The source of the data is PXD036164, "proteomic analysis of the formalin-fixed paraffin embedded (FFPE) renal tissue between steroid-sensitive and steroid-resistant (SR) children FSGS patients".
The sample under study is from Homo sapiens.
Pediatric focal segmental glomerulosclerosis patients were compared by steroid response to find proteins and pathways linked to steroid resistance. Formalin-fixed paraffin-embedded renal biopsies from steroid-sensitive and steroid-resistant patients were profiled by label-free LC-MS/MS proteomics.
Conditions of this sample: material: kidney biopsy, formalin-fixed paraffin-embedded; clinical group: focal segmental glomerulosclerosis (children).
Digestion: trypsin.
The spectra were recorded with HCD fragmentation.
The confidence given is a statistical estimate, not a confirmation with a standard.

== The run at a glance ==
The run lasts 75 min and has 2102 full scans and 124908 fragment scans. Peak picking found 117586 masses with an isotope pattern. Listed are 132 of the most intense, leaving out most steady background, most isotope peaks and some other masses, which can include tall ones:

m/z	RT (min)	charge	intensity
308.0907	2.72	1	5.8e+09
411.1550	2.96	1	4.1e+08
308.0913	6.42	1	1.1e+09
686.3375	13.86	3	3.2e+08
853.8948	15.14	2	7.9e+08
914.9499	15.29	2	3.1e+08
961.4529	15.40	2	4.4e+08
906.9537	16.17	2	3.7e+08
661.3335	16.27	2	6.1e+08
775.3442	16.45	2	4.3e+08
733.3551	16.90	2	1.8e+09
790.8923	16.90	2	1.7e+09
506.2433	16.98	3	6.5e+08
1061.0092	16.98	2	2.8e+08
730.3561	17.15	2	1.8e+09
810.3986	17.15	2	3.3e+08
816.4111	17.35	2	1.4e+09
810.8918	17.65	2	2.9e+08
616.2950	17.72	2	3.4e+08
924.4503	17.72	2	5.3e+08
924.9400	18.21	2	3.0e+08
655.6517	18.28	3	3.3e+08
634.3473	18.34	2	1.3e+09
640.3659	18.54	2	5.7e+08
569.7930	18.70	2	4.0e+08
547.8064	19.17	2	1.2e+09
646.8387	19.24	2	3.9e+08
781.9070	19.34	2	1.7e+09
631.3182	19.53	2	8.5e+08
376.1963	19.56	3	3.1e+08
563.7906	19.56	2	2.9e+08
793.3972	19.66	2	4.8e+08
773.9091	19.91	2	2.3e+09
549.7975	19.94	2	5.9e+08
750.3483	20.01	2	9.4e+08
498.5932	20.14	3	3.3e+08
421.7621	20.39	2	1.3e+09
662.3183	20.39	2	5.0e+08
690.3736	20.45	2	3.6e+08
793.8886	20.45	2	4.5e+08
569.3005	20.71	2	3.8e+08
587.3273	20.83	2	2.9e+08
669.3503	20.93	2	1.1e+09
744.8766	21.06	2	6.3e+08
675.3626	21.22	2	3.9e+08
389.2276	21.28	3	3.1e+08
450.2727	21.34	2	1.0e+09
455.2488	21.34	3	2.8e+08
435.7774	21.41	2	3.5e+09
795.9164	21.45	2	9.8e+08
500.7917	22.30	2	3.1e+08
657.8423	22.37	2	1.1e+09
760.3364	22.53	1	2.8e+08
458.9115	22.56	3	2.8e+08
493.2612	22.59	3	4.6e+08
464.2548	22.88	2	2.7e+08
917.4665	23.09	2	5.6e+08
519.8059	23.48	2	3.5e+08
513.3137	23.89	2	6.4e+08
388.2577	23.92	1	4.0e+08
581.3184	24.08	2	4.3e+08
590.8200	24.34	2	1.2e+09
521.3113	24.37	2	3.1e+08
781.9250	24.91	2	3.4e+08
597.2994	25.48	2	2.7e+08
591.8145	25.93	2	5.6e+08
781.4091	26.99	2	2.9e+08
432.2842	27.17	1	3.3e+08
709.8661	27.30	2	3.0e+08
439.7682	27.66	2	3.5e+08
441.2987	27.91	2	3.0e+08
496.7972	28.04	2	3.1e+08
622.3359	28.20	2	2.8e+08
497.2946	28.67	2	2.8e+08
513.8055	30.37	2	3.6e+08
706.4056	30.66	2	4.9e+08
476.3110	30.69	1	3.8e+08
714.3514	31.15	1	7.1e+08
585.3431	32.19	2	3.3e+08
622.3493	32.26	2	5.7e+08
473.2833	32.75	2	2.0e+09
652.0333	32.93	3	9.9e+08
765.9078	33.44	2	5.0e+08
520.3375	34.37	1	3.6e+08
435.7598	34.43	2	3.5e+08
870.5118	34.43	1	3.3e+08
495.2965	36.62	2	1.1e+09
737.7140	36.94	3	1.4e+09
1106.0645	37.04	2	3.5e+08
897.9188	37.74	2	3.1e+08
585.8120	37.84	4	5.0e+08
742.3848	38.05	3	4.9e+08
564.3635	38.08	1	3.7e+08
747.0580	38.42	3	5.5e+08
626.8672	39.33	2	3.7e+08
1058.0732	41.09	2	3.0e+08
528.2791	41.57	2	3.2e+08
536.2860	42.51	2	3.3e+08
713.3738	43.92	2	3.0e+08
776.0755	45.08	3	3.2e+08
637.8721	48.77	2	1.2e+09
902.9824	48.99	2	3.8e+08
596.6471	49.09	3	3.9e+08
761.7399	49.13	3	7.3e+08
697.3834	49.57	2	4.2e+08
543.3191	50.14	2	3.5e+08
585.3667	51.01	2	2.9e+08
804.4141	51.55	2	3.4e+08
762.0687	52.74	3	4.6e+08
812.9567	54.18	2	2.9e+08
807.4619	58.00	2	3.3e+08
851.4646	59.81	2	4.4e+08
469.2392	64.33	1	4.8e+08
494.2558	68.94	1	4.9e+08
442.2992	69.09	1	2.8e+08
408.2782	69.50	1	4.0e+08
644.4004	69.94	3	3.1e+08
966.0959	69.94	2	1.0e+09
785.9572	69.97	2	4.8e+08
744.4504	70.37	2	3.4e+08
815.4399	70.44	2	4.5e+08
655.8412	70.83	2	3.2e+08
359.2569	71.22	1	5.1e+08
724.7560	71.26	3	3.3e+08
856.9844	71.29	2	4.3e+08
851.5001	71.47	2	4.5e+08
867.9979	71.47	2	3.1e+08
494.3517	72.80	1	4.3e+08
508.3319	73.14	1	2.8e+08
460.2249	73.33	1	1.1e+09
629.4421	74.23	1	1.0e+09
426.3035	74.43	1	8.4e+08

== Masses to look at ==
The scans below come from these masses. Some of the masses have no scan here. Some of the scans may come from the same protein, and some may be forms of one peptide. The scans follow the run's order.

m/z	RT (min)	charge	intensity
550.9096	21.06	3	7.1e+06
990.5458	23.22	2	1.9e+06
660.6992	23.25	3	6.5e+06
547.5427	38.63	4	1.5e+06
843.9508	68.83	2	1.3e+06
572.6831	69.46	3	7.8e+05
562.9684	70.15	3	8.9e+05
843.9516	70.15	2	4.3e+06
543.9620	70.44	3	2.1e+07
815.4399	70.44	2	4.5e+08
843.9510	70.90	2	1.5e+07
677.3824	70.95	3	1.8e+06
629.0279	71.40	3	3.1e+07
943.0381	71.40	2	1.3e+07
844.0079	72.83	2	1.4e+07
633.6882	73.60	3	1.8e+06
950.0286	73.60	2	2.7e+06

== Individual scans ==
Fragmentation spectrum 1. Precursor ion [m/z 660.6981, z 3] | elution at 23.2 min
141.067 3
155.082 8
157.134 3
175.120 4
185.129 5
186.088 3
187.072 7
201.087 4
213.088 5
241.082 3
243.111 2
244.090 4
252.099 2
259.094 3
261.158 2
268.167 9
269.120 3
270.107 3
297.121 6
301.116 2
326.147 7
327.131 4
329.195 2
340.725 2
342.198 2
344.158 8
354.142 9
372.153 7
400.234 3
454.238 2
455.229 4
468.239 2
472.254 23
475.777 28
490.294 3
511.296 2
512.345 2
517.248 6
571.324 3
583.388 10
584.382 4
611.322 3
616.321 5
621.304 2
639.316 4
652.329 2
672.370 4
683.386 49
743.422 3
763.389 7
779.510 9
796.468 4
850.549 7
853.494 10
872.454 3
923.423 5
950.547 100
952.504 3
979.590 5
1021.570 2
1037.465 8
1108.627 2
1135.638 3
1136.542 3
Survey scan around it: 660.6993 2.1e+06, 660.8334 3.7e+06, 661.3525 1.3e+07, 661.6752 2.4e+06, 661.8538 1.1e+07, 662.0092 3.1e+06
Peptide call: E[+14.0157]K[+14.0157]LIAPVAEEEATVPNNK [0.90]
Source protein: L-lactate dehydrogenase B chain (LDHB, P07195)
Peak labels: 261.158 y2 +NK, 472.254 y4 +PN, 571.324 y5 +V, 672.370 y6 +T, 743.422 y7 +A, 872.454 y8 +E, 512.345 b4, 583.388 b5 +A, 340.725 b6++ +P, 779.510 b7 +V, 850.549 b8 +A, 979.590 b9 +E, 490.294 b9++, 1108.627 b10 +E, 455.229 y4-NH3, 268.167 b2-H2O

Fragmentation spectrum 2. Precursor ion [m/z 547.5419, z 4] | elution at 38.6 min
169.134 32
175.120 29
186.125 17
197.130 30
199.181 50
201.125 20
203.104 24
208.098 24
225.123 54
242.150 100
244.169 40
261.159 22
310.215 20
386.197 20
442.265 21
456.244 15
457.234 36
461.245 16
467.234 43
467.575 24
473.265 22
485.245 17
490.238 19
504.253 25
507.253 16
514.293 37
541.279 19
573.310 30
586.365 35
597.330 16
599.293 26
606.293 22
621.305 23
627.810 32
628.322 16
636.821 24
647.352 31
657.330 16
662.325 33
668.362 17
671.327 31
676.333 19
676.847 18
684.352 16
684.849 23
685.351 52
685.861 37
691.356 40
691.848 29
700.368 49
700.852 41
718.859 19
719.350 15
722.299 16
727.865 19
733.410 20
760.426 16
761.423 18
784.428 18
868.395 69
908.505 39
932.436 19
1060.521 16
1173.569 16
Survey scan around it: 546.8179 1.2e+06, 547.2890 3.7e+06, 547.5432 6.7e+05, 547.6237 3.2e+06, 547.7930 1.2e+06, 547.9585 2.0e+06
Peptide call: LK[+14.0157]GEMMDLQHGSLFLQTPK [0.65] or LKGE[+14.0157]MMDLQHGSLFLQTPK [0.20]
Too few site-determining ions to place the modification firmly.
Source protein: L-lactate dehydrogenase B chain (LDHB, P07195)
Peak labels (top candidate): 244.169 y2 +PK, 473.265 y4 +QT, 586.365 y5 +L, 733.410 y6 +F, 442.265 b4, 573.310 b5 +M, 1060.521 b9, 599.293 b10++ +H, 627.810 b11++ +G, 671.327 b12++ +S, 727.865 b13++ +L, 456.244 y4-NH3, 662.325 b12-H2O++, 718.859 b13-H2O++, 719.350 b13-NH3++

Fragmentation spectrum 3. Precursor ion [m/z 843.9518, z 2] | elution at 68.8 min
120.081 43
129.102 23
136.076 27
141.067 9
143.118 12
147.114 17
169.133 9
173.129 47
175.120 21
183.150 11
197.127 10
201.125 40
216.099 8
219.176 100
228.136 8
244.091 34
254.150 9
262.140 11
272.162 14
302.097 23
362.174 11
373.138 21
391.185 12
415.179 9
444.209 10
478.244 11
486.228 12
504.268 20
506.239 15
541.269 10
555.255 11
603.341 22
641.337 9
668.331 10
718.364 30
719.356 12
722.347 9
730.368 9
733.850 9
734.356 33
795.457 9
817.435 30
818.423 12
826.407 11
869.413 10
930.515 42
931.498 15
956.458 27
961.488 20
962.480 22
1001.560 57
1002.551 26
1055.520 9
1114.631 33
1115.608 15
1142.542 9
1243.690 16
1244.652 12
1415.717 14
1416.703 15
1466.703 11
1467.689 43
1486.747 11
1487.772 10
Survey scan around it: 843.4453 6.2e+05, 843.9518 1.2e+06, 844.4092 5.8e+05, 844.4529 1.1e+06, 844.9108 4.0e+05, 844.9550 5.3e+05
Peptide call: SLAD[+57.0215]ELALVDVLEDK [0.90]
Source protein: L-lactate dehydrogenase B chain (LDHB, P07195)
Peak labels: 147.114 y1 +K, 262.140 y2 +D, 391.185 y3 +E, 504.268 y4 +L, 603.341 y5 +V, 718.364 y6 +D, 817.435 y7 +V, 930.515 y8 +L, 1001.560 y9 +A, 1114.631 y10 +L, 1243.690 y11 +E, 1415.717 y12 +D[+57.0215], 1486.747 y13 +A, 201.125 b2 +SL, 272.162 b3 +A, 444.209 b4 +D[+57.0215], 129.102 y1-H2O, 254.150 b3-H2O, 668.331 b6-H2O, 173.129 a2, 373.138 internal AD[+57.0215]E

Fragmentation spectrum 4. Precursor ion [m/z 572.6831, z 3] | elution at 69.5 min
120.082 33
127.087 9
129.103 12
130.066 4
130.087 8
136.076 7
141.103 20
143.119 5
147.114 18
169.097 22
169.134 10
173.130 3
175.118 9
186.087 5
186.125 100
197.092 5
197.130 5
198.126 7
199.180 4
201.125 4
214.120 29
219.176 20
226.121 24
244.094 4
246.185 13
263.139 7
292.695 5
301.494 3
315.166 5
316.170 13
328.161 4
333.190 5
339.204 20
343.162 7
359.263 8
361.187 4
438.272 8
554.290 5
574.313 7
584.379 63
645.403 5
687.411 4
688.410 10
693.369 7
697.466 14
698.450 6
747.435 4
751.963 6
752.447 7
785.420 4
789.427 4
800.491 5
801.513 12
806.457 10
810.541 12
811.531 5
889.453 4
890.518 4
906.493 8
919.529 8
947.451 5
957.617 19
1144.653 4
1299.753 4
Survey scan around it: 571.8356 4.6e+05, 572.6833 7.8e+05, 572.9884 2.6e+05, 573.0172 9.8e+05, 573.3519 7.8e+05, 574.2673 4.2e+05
Peptide call: NVNVFK[+57.0215]FIIPQIVK [0.75]
Source protein: L-lactate dehydrogenase B chain (LDHB, P07195), if the peptide is right
Peak labels: 147.114 y1 +K, 246.185 y2 +V, 359.263 y3 +I, 584.379 y5 +PQ, 292.695 y5++, 697.466 y6 +I, 810.541 y7 +I, 957.617 y8 +F, 645.403 y10++ +FK[+57.0215], 751.963 y12++ +NV, 801.513 y13++ +V, 214.120 b2 +NV, 328.161 b3 +N, 906.493 b7, 129.103 y1-H2O, 130.087 y1-NH3, 197.092 b2-NH3, 889.453 b7-NH3, 186.125 a2, 198.126 internal PQ-CO, 226.121 internal PQ, 339.204 internal IPQ, 361.187 internal NVF, 438.272 internal PQIV, 120.082 imm F

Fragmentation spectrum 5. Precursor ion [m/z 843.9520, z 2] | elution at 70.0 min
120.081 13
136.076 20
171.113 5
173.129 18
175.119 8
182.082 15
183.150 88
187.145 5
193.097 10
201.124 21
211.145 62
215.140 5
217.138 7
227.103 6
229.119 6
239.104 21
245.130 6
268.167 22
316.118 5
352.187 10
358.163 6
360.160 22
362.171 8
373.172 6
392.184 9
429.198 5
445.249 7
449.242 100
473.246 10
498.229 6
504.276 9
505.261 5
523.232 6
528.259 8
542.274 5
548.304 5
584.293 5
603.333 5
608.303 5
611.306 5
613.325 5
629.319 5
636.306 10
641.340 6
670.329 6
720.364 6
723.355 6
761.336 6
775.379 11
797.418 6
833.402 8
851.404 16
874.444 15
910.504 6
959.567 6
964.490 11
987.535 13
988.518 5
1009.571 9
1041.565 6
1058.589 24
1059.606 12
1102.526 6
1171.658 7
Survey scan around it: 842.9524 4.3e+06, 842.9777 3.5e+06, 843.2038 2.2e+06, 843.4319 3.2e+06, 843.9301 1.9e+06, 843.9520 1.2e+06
Same precursor as scan 3. A modification may sit on another residue here, which would move the fragments between the two sites. The peaks in common include that scan's b2, y4 and y5.
Peptide call: SLADELALVD[+57.0215]VLEDK [0.90]
Source protein: L-lactate dehydrogenase B chain (LDHB, P07195)
Peak labels: 504.276 y4, 603.333 y5 +V, 775.379 y6 +D[+57.0215], 874.444 y7 +V, 987.535 y8 +L, 1058.589 y9 +A, 1171.658 y10 +L, 201.124 b2 +SL, 629.319 b6, 373.172 y3-H2O, 1041.565 y9-NH3, 498.229 b5-H2O, 611.306 b6-H2O, 173.129 a2

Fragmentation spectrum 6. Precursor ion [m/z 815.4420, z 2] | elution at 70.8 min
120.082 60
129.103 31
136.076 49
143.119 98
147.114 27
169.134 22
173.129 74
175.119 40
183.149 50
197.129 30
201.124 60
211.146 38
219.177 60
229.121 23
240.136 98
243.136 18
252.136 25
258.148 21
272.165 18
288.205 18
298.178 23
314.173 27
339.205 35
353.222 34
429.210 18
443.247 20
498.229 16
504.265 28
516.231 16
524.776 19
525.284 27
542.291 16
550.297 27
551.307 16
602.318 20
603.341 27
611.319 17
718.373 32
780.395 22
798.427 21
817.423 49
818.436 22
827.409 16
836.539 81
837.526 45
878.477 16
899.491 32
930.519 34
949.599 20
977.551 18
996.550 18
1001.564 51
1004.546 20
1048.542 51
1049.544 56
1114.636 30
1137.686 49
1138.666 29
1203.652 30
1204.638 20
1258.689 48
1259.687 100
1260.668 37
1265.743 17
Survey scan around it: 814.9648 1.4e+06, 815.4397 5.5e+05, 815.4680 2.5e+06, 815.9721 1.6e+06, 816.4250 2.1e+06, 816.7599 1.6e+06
Against scan 3, this peptide measures about 57.02 Da lighter. The peaks in common include that scan's y1, y4, y5, y6, y7, y8, y9 and y10.
Peptide call: SLADELALVDVLEDK [0.99]
Source protein: L-lactate dehydrogenase B chain (LDHB, P07195)
Peak labels: 147.114 y1 +K, 504.265 y4 +LED, 603.341 y5 +V, 718.373 y6 +D, 817.423 y7 +V, 930.519 y8 +L, 1001.564 y9 +A, 1114.636 y10 +L, 201.124 b2 +SL, 272.165 b3 +A, 516.231 b5 +DE, 129.103 y1-H2O, 498.229 b5-H2O, 173.129 a2, 314.173 internal ELA

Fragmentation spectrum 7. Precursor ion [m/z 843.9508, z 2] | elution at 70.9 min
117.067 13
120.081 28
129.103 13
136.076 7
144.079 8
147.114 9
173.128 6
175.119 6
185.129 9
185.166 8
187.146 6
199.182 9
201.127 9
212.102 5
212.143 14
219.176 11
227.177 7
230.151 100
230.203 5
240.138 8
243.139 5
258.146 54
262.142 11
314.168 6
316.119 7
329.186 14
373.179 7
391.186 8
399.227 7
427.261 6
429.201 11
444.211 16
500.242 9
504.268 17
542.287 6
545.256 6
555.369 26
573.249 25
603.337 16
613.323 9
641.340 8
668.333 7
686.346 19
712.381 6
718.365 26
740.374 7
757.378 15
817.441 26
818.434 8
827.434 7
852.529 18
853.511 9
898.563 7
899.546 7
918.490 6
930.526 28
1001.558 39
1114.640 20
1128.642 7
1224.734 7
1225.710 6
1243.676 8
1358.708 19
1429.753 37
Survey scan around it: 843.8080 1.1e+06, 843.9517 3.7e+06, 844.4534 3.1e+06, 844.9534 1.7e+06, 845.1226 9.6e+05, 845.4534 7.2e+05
The same precursor as scan 3, but 2 min later. A modification may sit on another residue here, which would move the fragments between the two sites. The peaks in common include scan 3's y4, y5, y6, y7, y8, y9, y10 and y11.
Peptide call: [+57.0215]-SLADELALVDVLEDK [0.65]
Source protein: L-lactate dehydrogenase B chain (LDHB, P07195), if the peptide is right
Peak labels: 147.114 y1 +K, 262.142 y2 +D, 391.186 y3 +E, 504.268 y4 +L, 603.337 y5 +V, 718.365 y6 +D, 817.441 y7 +V, 930.526 y8 +L, 1001.558 y9 +A, 1114.640 y10 +L, 1243.676 y11 +E, 1358.708 y12 +D, 1429.753 y13 +A, 258.146 b2 +[+57.0215]-SL, 329.186 b3 +A, 444.211 b4 +D, 573.249 b5 +E, 686.346 b6 +L, 757.378 b7 +A, 129.103 y1-H2O, 373.179 y3-H2O, 240.138 b2-H2O, 668.333 b6-H2O, 117.067 a1, 230.151 a2, 545.256 a5, 185.129 internal LA, 399.227 internal ALVD, 427.261 internal ELAL, 429.201 internal LADE

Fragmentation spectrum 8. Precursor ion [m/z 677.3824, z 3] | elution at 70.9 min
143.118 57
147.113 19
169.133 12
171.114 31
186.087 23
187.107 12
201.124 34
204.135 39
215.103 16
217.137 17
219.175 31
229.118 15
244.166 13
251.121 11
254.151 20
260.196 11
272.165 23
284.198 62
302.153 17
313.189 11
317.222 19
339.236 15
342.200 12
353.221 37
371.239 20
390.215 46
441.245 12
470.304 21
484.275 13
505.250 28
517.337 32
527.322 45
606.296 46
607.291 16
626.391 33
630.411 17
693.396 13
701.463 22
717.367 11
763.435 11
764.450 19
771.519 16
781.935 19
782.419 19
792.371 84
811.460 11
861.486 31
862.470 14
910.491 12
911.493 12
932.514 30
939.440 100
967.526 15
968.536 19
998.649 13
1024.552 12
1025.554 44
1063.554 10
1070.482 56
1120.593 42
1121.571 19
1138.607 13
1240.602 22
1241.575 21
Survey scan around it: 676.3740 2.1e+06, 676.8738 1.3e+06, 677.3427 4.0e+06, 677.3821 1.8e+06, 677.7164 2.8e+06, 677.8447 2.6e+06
Peptide call: [+57.0215]-ITVVGVGQVGMAC[+57.0215]AISILGK [0.90]
Source protein: L-lactate dehydrogenase B chain (LDHB, P07195)
Peak labels: 147.113 y1 +K, 204.135 y2 +G, 317.222 y3 +L, 517.337 y5 +SI, 630.411 y6 +I, 701.463 y7 +A, 861.486 y8 +C[+57.0215], 932.514 y9 +A, 1063.554 y10 +M, 1120.593 y11 +G, 171.114 b1 +[+57.0215]-I, 272.165 b2 +T, 470.304 b4 +VV, 527.322 b5 +G, 626.391 b6 +V, 811.460 b8 +GQ, 187.107 y2-NH3, 254.151 b2-H2O, 353.221 b3-H2O, 143.118 a1, 244.166 a2, 284.198 internal ILG, 313.189 internal VGVG

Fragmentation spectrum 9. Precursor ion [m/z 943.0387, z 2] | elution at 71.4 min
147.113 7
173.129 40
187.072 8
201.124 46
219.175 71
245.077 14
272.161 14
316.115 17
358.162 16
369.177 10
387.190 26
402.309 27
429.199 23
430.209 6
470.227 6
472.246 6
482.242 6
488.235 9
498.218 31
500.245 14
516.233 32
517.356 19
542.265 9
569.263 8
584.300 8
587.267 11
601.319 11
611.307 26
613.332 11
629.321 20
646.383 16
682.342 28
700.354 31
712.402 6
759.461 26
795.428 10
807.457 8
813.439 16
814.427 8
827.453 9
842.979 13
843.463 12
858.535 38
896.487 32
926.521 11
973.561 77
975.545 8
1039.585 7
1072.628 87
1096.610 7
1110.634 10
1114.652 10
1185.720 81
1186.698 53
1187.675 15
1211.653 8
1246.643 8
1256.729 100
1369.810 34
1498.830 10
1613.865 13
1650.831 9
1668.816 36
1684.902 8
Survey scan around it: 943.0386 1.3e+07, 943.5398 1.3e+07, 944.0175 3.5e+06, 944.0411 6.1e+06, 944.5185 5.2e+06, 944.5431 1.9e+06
Relative to scan 5, the neutral mass is about 198.17 Da heavier. The peaks in common include that scan's b2 and b6. Shifted by that mass: that scan's y6 to 973.561 (y8 here), y7 to 1072.628 (y9 here), y8 to 1185.720 (y10 here).
Peptide call: SLADELALVDVLEDK[+14.0157]LK [0.85]
Source protein: L-lactate dehydrogenase B chain (LDHB, P07195)
Peak labels: 147.113 y1 +K, 402.309 y3 +K[+14.0157]L, 646.383 y5 +ED, 759.461 y6 +L, 858.535 y7 +V, 973.561 y8 +D, 1072.628 y9 +V, 1185.720 y10 +L, 807.457 y14++, 842.979 y15++ +A, 201.124 b2 +SL, 272.161 b3 +A, 387.190 b4 +D, 516.233 b5 +E, 629.321 b6 +L, 700.354 b7 +A, 813.439 b8 +L, 369.177 b4-H2O, 498.218 b5-H2O, 611.307 b6-H2O, 682.342 b7-H2O, 795.428 b8-H2O, 173.129 a2, 488.235 a5, 601.319 a6, 187.072 internal AD, 245.077 internal DE, 316.115 internal ADE, 358.162 internal DEL, 429.199 internal LADE

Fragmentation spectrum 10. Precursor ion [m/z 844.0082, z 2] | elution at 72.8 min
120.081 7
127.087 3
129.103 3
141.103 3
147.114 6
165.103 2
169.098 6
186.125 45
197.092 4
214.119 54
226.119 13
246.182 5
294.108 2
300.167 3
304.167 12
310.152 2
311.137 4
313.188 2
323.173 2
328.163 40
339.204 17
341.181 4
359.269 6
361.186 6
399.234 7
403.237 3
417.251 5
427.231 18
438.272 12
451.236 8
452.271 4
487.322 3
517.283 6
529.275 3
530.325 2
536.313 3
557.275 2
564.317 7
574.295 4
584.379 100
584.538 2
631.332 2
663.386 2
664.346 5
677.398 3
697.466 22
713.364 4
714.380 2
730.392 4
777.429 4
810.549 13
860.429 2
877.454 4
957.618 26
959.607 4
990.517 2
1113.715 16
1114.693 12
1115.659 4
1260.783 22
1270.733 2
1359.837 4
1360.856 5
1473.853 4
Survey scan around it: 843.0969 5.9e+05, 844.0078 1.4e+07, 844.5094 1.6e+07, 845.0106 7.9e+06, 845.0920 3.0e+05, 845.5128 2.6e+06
Peptide call: NVNVFK[+27.9949]FIIPQIVK [0.90]
Source protein: L-lactate dehydrogenase B chain (LDHB, P07195)
Peak labels: 147.114 y1 +K, 246.182 y2 +V, 359.269 y3 +I, 487.322 y4 +Q, 584.379 y5 +P, 697.466 y6 +I, 810.549 y7 +I, 957.618 y8 +F, 1113.715 y9 +K[+27.9949], 1260.783 y10 +F, 1359.837 y11 +V, 214.119 b2 +NV, 328.163 b3 +N, 427.231 b4 +V, 574.295 b5 +F, 730.392 b6 +K[+27.9949], 877.454 b7 +F, 129.103 y1-H2O, 197.092 b2-NH3, 310.152 b3-H2O, 311.137 b3-NH3, 557.275 b5-NH3, 713.364 b6-NH3, 860.429 b7-NH3, 186.125 a2, 300.167 a3, 399.234 a4, 226.119 internal PQ, 304.167 internal FK[+27.9949], 313.188 internal VNV, 339.204 internal IPQ, 361.186 internal NVF, 403.237 internal VFK[+27.9949], 417.251 internal K[+27.9949]FI, 438.272 internal PQIV, 451.236 internal FK[+27.9949]F, 517.283 internal NVFK[+27.9949], 564.317 internal FK[+27.9949]FI, 120.081 imm F

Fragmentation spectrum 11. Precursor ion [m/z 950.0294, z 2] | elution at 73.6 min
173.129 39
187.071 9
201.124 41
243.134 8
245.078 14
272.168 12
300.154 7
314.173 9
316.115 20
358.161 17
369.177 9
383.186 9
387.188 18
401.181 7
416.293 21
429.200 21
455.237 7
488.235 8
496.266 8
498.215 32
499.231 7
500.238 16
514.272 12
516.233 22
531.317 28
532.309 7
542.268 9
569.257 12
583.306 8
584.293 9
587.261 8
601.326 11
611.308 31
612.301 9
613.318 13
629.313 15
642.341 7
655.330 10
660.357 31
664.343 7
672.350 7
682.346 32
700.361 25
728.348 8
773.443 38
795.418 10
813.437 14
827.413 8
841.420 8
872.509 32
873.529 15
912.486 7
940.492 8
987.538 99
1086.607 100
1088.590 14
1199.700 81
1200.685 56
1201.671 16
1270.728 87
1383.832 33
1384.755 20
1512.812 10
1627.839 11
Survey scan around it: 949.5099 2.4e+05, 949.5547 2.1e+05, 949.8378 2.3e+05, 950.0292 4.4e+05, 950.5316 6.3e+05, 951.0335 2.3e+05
Relative to scan 9, the neutral mass is about 13.98 Da heavier. Recurring here: scan 9's b2, b4, b5, b6, b7 and b8. Moved by the same mass: that scan's y3 to 416.293, y5 to 660.357, y6 to 773.443, y7 to 872.509, y8 to 987.538.
Peptide call: SLADELALVDVLEDK[+27.9949]LK [0.90]
Source protein: L-lactate dehydrogenase B chain (LDHB, P07195)
Peak labels: 416.293 y3 +K[+27.9949]LK, 531.317 y4 +D, 660.357 y5 +E, 773.443 y6 +L, 872.509 y7 +V, 987.538 y8 +D, 1086.607 y9 +V, 1199.700 y10 +L, 1270.728 y11 +A, 201.124 b2 +SL, 387.188 b4 +AD, 516.233 b5 +E, 629.313 b6 +L, 700.361 b7 +A, 813.437 b8 +L, 642.341 y5-H2O, 369.177 b4-H2O, 498.215 b5-H2O, 611.308 b6-H2O, 682.346 b7-H2O, 795.418 b8-H2O, 173.129 a2, 488.235 a5, 187.071 internal AD, 243.134 internal EL, 245.078 internal DE, 300.154 internal LAD, 314.173 internal ELA, 316.115 internal ADE, 358.161 internal DEL, 429.200 internal LADE

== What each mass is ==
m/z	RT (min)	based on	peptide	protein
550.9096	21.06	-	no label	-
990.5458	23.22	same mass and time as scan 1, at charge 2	E[+14.0157]K[+14.0157]LIAPVAEEEATVPNNK	LDHB
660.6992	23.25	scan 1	E[+14.0157]K[+14.0157]LIAPVAEEEATVPNNK	LDHB
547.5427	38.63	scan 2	LK[+14.0157]GEMMDLQHGSLFLQTPK (site uncertain)	LDHB
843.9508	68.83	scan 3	SLAD[+57.0215]ELALVDVLEDK	LDHB
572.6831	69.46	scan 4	NVNVFK[+57.0215]FIIPQIVK (uncertain)	LDHB, if the peptide is right
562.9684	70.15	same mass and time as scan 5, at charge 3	SLADELALVD[+57.0215]VLEDK	LDHB
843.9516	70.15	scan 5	SLADELALVD[+57.0215]VLEDK	LDHB
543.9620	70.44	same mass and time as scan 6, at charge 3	SLADELALVDVLEDK	LDHB
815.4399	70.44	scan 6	SLADELALVDVLEDK	LDHB
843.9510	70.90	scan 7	[+57.0215]-SLADELALVDVLEDK (uncertain)	LDHB, if the peptide is right
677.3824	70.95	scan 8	[+57.0215]-ITVVGVGQVGMAC[+57.0215]AISILGK	LDHB
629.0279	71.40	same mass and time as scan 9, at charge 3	SLADELALVDVLEDK[+14.0157]LK	LDHB
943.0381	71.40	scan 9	SLADELALVDVLEDK[+14.0157]LK	LDHB
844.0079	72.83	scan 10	NVNVFK[+27.9949]FIIPQIVK	LDHB
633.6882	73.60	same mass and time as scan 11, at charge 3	SLADELALVDVLEDK[+27.9949]LK	LDHB
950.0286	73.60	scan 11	SLADELALVDVLEDK[+27.9949]LK	LDHB

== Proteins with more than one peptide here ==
- Scans 1, 2, 3, 5, 6, 8, 9, 10 and 11: 6 peptides of L-lactate dehydrogenase B chain (LDHB, P07195). These scans cover residues 6-77 and 114-127 of its 334 residues. Scans 4 and 7 may belong here too.